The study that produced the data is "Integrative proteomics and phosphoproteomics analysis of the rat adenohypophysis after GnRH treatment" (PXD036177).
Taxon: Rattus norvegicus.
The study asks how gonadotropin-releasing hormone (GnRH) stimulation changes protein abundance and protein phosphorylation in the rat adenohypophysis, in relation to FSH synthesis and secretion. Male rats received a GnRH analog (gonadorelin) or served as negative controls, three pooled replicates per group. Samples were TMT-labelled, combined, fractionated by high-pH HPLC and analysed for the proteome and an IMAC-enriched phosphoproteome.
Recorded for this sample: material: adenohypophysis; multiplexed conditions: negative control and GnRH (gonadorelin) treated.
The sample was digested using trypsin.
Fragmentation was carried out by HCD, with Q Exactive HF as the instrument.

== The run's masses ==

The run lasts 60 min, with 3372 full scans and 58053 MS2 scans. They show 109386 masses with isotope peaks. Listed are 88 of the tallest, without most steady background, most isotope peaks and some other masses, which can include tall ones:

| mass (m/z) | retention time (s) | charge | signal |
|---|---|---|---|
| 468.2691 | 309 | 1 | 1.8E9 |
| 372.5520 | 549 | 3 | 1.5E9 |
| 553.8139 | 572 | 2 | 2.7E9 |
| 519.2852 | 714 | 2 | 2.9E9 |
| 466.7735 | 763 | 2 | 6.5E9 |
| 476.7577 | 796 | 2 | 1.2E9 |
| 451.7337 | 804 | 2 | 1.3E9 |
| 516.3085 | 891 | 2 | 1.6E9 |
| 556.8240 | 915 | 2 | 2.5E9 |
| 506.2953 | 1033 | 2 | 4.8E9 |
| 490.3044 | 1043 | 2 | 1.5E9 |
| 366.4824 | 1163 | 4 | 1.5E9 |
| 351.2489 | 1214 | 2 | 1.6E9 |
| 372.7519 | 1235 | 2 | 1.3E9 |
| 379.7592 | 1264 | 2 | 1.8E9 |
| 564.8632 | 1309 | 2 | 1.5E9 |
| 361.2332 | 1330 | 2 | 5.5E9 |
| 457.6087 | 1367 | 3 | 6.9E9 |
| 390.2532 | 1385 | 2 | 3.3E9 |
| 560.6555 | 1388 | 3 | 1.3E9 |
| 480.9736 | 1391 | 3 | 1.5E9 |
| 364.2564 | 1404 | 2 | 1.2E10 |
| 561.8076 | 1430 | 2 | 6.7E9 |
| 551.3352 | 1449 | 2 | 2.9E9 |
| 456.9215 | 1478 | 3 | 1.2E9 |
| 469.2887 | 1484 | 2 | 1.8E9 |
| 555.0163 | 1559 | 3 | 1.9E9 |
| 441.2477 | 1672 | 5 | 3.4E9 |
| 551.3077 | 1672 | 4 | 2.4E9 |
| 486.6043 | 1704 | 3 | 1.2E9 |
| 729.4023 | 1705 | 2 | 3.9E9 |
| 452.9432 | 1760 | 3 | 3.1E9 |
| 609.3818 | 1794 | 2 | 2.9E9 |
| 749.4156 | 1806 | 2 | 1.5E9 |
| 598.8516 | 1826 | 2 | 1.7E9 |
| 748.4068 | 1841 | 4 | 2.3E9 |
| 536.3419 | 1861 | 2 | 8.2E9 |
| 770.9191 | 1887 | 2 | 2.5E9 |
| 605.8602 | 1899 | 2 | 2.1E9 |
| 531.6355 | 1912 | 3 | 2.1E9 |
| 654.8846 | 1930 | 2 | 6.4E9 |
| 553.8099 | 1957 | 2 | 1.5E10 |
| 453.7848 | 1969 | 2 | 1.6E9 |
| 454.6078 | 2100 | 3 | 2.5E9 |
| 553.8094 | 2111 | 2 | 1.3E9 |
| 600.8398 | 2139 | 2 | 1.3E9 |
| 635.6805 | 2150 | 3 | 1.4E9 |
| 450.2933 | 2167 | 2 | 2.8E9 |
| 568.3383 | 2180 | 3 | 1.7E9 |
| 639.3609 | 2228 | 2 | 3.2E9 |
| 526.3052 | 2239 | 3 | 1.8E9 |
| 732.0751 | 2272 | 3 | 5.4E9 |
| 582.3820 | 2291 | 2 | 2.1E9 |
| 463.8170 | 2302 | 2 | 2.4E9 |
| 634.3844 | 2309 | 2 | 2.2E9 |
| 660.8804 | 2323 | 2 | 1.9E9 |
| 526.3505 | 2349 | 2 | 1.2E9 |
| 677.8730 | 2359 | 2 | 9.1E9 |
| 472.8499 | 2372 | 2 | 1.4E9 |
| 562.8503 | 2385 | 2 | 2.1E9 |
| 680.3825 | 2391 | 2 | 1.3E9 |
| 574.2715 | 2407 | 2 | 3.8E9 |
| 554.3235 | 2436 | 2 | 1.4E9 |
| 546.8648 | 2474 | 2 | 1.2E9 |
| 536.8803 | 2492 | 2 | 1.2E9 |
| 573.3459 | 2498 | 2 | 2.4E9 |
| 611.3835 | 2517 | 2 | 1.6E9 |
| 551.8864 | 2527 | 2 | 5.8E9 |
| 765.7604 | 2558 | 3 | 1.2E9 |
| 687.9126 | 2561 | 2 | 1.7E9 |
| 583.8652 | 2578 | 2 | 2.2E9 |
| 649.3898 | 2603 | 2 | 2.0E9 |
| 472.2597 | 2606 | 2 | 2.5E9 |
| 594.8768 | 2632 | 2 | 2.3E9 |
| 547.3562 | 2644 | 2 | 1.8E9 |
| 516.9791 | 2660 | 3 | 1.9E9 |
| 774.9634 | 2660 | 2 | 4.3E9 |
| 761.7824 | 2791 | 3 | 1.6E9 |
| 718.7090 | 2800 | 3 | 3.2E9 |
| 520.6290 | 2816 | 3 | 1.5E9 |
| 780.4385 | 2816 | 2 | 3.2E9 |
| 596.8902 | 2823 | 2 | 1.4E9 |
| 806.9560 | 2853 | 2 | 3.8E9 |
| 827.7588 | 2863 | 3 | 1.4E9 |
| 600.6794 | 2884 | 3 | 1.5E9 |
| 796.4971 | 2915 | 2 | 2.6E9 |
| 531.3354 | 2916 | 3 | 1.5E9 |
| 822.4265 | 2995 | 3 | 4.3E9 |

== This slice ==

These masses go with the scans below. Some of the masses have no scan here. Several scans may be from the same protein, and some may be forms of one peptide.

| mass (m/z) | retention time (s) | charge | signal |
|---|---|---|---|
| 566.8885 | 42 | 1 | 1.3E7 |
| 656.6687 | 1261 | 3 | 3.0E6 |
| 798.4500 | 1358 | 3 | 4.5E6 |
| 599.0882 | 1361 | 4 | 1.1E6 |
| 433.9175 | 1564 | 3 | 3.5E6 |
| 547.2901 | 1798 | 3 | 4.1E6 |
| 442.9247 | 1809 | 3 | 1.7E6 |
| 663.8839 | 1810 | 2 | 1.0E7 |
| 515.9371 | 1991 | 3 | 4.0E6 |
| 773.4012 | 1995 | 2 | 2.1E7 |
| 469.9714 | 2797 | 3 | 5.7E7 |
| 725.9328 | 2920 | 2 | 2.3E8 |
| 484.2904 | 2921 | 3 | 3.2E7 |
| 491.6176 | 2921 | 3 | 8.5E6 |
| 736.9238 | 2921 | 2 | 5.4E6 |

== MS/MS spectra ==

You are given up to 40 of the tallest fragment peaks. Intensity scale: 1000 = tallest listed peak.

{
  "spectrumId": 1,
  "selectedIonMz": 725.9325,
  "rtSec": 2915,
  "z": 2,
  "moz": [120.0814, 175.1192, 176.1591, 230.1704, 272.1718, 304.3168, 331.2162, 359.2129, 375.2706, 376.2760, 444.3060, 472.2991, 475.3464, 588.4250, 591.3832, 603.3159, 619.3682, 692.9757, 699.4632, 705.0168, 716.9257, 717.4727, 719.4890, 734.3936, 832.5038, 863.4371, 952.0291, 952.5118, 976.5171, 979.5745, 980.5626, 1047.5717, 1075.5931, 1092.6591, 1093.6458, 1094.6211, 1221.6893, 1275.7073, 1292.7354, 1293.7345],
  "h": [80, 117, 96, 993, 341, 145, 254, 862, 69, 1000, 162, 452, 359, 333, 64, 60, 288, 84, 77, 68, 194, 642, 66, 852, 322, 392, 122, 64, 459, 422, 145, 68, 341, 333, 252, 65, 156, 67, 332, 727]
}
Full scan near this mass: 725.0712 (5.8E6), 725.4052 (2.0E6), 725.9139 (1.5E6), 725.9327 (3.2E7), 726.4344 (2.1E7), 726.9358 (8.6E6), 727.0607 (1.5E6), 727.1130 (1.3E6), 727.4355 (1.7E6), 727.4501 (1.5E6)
Suggested sequence: [TMT6plex]-ELFDELVK[TMT6plex] (confident, 99%)
Protein: Adenosine kinase (Adk, Q64640)
Marked peaks: 120.0814 immonium F, 230.1704 cleaved tag, 331.2162 a1, 359.2129 b1, 376.2760 y1, 444.3060 a2, 472.2991 b2, 475.3464 y2, 588.4250 y3, 619.3682 b3, 699.4632 y4-18, 716.9257 precursor-18^2, 717.4727 y4, 734.3936 b4, 832.5038 y5, 863.4371 b5, 976.5171 b6, 979.5745 y6, 1075.5931 b7, 1092.6591 y7

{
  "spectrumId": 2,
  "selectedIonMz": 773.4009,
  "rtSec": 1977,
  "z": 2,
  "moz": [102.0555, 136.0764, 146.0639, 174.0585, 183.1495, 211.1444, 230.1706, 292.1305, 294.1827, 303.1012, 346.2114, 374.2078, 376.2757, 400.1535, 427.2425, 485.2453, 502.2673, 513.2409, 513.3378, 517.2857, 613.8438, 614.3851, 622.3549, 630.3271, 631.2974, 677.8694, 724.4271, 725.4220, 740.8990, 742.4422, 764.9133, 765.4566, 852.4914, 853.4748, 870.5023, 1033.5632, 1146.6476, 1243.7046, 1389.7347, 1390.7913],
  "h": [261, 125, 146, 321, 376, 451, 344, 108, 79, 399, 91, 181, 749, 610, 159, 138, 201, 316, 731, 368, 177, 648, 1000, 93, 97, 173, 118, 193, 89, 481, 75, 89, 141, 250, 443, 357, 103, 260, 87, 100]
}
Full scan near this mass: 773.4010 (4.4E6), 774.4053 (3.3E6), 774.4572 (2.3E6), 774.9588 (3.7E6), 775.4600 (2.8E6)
Suggested sequence: [Acetyl]-MEPLYQQTHK[TMT6plex] (confident, 99%)
Protein: Golgi SNAP receptor complex member 2 (Gosr2, O35165)
Marked peaks: 102.0555 immonium E, 136.0764 immonium Y, 146.0639 a1, 174.0585 b1, 183.1495 int PL-28, 211.1444 int PL, 230.1706 cleaved tag, 292.1305 int YQ, 303.1012 b2, 374.2078 int PLY, 376.2757 y1, 400.1535 b3, 427.2425 y5-17^2, 485.2453 a4, 502.2673 int PLYQ, 513.2409 b4, 513.3378 y2, 517.2857 y6^2, 613.8438 y8-17^2, 614.3851 y3, 622.3549 y8^2, 630.3271 int PLYQQ, 677.8694 y9-18^2, 724.4271 y4-18, 725.4220 y4-17, 742.4422 y4, 852.4914 y5-18, 853.4748 y5-17, 870.5023 y5, 1033.5632 y6, 1146.6476 y7, 1243.7046 y8

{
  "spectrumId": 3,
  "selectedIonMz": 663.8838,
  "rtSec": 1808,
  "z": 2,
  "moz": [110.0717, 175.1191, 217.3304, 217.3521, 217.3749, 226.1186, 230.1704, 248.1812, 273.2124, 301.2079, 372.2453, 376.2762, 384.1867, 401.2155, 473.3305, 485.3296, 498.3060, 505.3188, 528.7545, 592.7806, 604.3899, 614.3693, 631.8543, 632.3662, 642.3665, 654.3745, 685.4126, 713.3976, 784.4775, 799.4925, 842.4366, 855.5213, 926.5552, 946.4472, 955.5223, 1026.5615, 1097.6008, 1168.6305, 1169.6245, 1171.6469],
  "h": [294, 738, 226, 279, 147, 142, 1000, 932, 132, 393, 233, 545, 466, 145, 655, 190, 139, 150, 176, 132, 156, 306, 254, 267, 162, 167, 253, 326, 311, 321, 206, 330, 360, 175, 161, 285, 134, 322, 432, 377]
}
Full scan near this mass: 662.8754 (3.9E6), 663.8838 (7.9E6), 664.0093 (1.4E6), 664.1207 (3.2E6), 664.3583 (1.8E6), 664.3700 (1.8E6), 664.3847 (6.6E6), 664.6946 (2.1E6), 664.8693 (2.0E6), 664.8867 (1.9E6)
Suggested sequence: [TMT6plex]-AALEAVAAPER (confident, 99%)
Protein: RING-type E3 ubiquitin transferase (Zfp598, D3ZR64)
Marked peaks: 175.1191 y1, 230.1704 cleaved tag, 273.2124 a1, 301.2079 b1, 372.2453 b2, 384.1867 y3-17, 401.2155 y3, 485.3296 b3, 614.3693 b4, 642.3665 y6, 685.4126 b5, 713.3976 y7, 784.4775 b6, 842.4366 y8, 855.5213 b7, 926.5552 b8, 955.5223 y9, 1026.5615 y10

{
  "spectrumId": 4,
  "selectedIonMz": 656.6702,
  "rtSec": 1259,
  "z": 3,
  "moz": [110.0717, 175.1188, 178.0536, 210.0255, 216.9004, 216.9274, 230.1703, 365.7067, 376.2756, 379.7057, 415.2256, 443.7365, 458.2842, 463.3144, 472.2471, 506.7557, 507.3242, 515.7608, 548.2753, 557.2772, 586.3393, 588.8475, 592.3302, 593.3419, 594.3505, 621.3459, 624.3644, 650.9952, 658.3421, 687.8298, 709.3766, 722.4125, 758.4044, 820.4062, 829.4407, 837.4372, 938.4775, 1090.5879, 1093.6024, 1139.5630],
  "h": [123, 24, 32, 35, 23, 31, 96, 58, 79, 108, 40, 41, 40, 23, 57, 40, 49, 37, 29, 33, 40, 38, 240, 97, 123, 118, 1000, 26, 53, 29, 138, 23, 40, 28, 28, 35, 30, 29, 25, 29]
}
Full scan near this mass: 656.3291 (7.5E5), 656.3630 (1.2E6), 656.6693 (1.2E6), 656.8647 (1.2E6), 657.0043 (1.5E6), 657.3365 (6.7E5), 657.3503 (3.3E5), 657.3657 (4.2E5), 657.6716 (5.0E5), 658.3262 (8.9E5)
Suggested sequence: [TMT6plex]-VEYHAGGSTQN[Deamidated]SMK[TMT6plex] (confident, 99%)
Protein: Adenosine kinase (Adk, Q64640)
Marked peaks: 110.0717 immonium H, 230.1703 cleaved tag, 376.2756 y1, 379.7057 b4^2, 415.2256 b5^2, 443.7365 b6^2, 458.2842 b2, 472.2471 b7^2, 506.7557 b8-18^2, 515.7608 b8^2, 557.2772 b9-18^2, 594.3505 y3, 621.3459 b3, 650.9952 precursor-17^3, 687.8298 b11^2, 709.3766 y4, 758.4044 b4, 820.4062 y5-17, 829.4407 b5, 837.4372 y5, 938.4775 y6, 1139.5630 y9

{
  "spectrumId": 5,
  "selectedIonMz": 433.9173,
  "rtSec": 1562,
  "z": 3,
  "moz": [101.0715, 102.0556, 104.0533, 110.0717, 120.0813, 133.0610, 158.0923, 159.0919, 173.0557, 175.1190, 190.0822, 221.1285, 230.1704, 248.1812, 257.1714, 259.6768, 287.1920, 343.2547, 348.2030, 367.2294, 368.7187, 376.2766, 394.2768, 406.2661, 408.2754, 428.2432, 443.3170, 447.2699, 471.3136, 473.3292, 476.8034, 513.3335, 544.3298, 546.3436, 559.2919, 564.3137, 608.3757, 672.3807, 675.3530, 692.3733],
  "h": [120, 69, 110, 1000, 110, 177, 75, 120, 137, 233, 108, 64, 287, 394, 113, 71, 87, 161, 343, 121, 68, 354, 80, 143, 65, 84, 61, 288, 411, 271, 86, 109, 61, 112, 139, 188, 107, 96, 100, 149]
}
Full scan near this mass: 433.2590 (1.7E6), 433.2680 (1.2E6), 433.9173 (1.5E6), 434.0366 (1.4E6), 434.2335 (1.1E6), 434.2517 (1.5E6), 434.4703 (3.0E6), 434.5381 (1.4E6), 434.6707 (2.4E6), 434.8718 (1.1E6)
Suggested sequence: [TMT6plex]-LQHQELFR (confident, 99%)
Protein: Ribosome biogenesis protein NOP53 (Nop53, Q6QLN3)
Marked peaks: 101.0715 immonium Q, 102.0556 immonium E, 110.0717 immonium H, 120.0813 immonium F, 158.0923 y1-17, 175.1190 y1, 230.1704 cleaved tag, 343.2547 b1, 368.7187 b4^2, 428.2432 precursor-17^3, 443.3170 a2, 471.3136 b2, 564.3137 y4, 608.3757 b3, 675.3530 y5-17, 692.3733 y5

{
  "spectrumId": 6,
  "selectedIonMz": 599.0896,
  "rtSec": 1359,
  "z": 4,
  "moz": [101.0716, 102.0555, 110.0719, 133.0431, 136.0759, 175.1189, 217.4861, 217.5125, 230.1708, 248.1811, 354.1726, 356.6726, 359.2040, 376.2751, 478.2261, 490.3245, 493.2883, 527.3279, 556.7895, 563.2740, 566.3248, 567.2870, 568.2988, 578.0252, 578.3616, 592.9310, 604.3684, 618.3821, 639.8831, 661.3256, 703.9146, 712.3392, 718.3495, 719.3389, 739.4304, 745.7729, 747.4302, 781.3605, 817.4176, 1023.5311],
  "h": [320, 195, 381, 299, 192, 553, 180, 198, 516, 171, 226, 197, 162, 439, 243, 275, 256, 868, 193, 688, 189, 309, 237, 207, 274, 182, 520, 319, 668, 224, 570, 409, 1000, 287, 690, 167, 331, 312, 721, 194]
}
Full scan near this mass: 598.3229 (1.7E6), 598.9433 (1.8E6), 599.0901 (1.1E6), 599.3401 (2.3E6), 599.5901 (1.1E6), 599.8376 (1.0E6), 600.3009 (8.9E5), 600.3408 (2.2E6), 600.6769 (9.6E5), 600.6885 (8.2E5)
Suggested sequence: [TMT6plex]-K[TMT6plex]GNPPTPGAQAVVGSSQPSR (confident, 99%)
Protein: RING-type E3 ubiquitin transferase (Zfp598, D3ZR64)
Marked peaks: 101.0716 immonium Q, 175.1189 y1, 230.1708 cleaved tag, 359.2040 y3, 527.3279 b6^2, 604.3684 b8^2, 639.8831 b9^2, 661.3256 y6, 703.9146 b10^2, 718.3495 y7, 739.4304 b11^2, 817.4176 y8

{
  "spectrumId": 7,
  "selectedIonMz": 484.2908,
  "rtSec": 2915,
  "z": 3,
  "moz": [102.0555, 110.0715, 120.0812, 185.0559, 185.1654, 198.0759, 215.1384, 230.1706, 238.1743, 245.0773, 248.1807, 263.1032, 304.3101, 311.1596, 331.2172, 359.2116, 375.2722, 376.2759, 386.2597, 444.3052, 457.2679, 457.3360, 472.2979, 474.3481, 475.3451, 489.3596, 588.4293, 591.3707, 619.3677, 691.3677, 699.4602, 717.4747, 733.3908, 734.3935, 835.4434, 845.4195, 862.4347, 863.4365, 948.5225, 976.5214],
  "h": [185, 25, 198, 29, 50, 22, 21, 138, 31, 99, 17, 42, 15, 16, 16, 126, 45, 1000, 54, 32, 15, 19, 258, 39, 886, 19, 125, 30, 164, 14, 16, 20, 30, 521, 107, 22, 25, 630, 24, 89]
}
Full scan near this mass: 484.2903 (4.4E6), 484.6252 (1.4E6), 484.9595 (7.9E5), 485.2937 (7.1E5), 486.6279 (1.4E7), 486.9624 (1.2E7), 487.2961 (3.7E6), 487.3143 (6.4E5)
Same neutral mass as scan 1, at another charge and at about the same time. Shared peaks include scan 1's b3, b4, b5, b6, y1, y2, y3 and y4.
Suggested sequence: [TMT6plex]-ELFDELVK[TMT6plex] (confident, 99%)
Protein: Adenosine kinase (Adk, Q64640)
Marked peaks: 102.0555 immonium E, 120.0812 immonium F, 230.1706 cleaved tag, 238.1743 y2^2, 245.0773 int DE, 263.1032 int FD, 331.2172 a1, 359.2116 b1, 376.2759 y1, 444.3052 a2, 457.3360 y2-18, 472.2979 b2, 475.3451 y2, 588.4293 y3, 591.3707 a3, 619.3677 b3, 699.4602 y4-18, 717.4747 y4, 734.3935 b4, 835.4434 a5, 845.4195 b5-18, 863.4365 b5, 948.5225 a6, 976.5214 b6

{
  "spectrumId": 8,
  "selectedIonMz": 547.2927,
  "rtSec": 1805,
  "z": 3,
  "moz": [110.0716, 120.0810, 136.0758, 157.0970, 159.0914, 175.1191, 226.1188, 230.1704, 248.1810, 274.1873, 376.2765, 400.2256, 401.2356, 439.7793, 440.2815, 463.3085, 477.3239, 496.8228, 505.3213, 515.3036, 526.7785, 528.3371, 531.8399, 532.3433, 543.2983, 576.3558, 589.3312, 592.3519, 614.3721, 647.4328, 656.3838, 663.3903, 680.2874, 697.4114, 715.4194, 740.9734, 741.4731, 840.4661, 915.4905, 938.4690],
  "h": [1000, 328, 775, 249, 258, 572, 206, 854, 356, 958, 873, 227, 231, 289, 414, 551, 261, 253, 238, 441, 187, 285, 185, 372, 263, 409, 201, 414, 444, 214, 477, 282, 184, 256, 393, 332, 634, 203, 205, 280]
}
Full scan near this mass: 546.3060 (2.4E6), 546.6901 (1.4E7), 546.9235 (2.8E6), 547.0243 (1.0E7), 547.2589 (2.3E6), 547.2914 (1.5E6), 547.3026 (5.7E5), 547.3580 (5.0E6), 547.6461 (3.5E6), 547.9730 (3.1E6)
Suggested sequence: [TMT6plex]-VAQWM[Oxidation]IQEPHR (possible, 45%)
Protein: Adenosine kinase (Adk, Q64640), if the peptide is right
Marked peaks: 110.0716 immonium H, 159.0914 immonium W, 175.1191 y1, 230.1704 cleaved tag, 528.3371 b3

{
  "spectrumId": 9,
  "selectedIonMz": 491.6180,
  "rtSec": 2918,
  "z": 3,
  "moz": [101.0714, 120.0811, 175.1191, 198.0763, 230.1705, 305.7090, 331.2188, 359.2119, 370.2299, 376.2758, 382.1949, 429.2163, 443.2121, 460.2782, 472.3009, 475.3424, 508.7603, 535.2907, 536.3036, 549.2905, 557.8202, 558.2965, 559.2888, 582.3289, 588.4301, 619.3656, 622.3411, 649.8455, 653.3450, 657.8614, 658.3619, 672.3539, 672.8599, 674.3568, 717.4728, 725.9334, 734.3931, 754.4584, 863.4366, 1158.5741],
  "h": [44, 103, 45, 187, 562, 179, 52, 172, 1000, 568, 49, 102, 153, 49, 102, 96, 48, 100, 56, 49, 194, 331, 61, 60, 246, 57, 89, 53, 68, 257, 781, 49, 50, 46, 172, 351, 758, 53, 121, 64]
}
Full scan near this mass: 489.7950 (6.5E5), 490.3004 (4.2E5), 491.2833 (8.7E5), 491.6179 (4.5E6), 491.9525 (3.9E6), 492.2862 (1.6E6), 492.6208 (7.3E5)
Relative to scan 7, the neutral mass is about 21.98 Da heavier. Recurring here: that scan's b1, b2, b3, b4, y1, y2 and y3.
Suggested sequence: [TMT6plex]-ELFDELVK[TMT6plex] plus a sodium ion in place of a proton (+21.982 Da), site not determined (probable, 90%)
Protein: Adenosine kinase (Adk, Q64640)
Marked peaks: 120.0811 immonium F, 230.1705 cleaved tag, 331.2188 a1, 359.2119 b1, 370.2299 y4^2, 376.2758 y1, 472.3009 b2, 475.3424 y2, 557.8202 y7^2, 588.4301 y3, 619.3656 b3, 734.3931 b4

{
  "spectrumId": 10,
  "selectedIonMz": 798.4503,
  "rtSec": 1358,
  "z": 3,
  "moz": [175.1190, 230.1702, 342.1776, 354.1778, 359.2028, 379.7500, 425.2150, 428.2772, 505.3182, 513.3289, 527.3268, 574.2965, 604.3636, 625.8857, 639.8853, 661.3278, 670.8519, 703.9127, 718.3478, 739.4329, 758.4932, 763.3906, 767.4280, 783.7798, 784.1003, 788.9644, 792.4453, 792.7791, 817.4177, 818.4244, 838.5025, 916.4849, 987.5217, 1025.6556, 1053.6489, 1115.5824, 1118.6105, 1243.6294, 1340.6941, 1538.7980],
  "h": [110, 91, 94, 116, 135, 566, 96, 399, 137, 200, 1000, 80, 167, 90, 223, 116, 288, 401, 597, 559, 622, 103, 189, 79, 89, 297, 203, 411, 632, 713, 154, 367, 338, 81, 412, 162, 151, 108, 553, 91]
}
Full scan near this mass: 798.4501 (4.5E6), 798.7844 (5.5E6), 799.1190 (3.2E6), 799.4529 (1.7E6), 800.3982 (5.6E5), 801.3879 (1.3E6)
Same neutral mass as scan 6, at another charge and at about the same time. Shared peaks include that scan's b9^2, b10^2, b11^2, y1, y3, y6, y7 and y8.
Suggested sequence: [TMT6plex]-K[TMT6plex]GNPPTPGAQAVVGSSQPSR (confident, 99%)
Protein: RING-type E3 ubiquitin transferase (Zfp598, D3ZR64)
Marked peaks: 175.1190 y1, 230.1702 cleaved tag, 342.1776 y3-17, 354.1778 int PGAQ, 359.2028 y3, 379.7500 b3^2, 425.2150 int PGAQA, 428.2772 b4^2, 527.3268 b6^2, 574.2965 y5, 604.3636 b8^2, 639.8853 b9^2, 661.3278 y6, 670.8519 y14^2, 703.9127 b10^2, 718.3478 y7, 739.4329 b11^2, 758.4932 b3, 788.9644 b12^2, 792.4453 precursor-18^3, 792.7791 precursor-17^3, 817.4177 y8, 818.4244 y17^2, 838.5025 b13^2, 916.4849 y9, 987.5217 y10, 1025.6556 a6, 1053.6489 b6, 1115.5824 y11, 1243.6294 y13, 1340.6941 y14, 1538.7980 y16

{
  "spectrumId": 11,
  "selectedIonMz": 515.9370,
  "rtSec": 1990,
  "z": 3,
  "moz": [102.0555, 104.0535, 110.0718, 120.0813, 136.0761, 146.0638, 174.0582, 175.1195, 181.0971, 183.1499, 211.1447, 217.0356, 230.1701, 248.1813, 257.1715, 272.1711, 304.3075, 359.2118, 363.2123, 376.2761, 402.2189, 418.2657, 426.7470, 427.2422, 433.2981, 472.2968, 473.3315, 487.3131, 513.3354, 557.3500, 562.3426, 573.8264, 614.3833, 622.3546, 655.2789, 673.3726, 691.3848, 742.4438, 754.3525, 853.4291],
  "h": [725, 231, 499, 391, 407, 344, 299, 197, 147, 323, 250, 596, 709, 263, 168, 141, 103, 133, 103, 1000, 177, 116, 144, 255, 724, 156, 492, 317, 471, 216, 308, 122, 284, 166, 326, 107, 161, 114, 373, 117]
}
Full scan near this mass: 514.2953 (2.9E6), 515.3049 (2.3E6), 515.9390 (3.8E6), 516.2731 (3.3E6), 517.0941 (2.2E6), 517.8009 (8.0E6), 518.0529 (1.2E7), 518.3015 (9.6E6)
Same neutral mass as scan 2, at another charge and at about the same time. Shared peaks include that scan's b1, y1, y2, y3, y4 and y8^2.
Suggested sequence: [Acetyl]-MEPLYQQTHK[TMT6plex] (confident, 99%)
Protein: Golgi SNAP receptor complex member 2 (Gosr2, O35165)
Marked peaks: 102.0555 immonium E, 104.0535 immonium M, 110.0718 immonium H, 136.0761 immonium Y, 146.0638 a1, 174.0582 b1, 230.1701 cleaved tag, 257.1715 y2^2, 363.2123 y4-17^2, 376.2761 y1, 426.7470 y5-18^2, 427.2422 y5-17^2, 513.3354 y2, 573.8264 y7^2, 614.3833 y3, 622.3546 y8^2, 742.4438 y4

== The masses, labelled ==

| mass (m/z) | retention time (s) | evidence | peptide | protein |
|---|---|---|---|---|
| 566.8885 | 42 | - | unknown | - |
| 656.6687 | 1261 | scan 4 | [TMT6plex]-VEYHAGGSTQN[Deamidated]SMK[TMT6plex] | Adk |
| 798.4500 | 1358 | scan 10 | [TMT6plex]-K[TMT6plex]GNPPTPGAQAVVGSSQPSR | Zfp598 |
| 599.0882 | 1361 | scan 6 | [TMT6plex]-K[TMT6plex]GNPPTPGAQAVVGSSQPSR | Zfp598 |
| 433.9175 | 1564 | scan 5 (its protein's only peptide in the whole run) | [TMT6plex]-LQHQELFR | Nop53 (rests on one peptide) |
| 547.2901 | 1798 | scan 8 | [TMT6plex]-VAQWM[Oxidation]IQEPHR (only a guess) | Adk, if the peptide is right |
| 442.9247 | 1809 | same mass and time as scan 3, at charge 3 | [TMT6plex]-AALEAVAAPER | Zfp598 |
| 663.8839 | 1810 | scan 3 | [TMT6plex]-AALEAVAAPER | Zfp598 |
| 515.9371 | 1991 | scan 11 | [Acetyl]-MEPLYQQTHK[TMT6plex] | Gosr2 |
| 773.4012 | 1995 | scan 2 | [Acetyl]-MEPLYQQTHK[TMT6plex] | Gosr2 |
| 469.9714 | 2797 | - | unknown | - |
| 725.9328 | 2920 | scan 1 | [TMT6plex]-ELFDELVK[TMT6plex] | Adk |
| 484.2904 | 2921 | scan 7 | [TMT6plex]-ELFDELVK[TMT6plex] | Adk |
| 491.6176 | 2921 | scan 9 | [TMT6plex]-ELFDELVK[TMT6plex] with a sodium ion in place of a proton (+21.982 Da); the site is not settled | Adk |
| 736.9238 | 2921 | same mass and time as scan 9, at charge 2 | [TMT6plex]-ELFDELVK[TMT6plex], carrying a sodium ion in place of a proton (+21.982 Da) at an undetermined site | Adk |

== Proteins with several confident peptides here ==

- Scans 1, 4, 7 and 9: 2 peptides of Adenosine kinase (Adk, Q64640). These scans cover residues 63-70 and 74-87 of its 361 residues. Scan 8 may belong here too.
- Scans 3, 6 and 10: 2 peptides of RING-type E3 ubiquitin transferase (Zfp598, D3ZR64). These scans cover residues 11-21 and 507-526 of its 905 residues.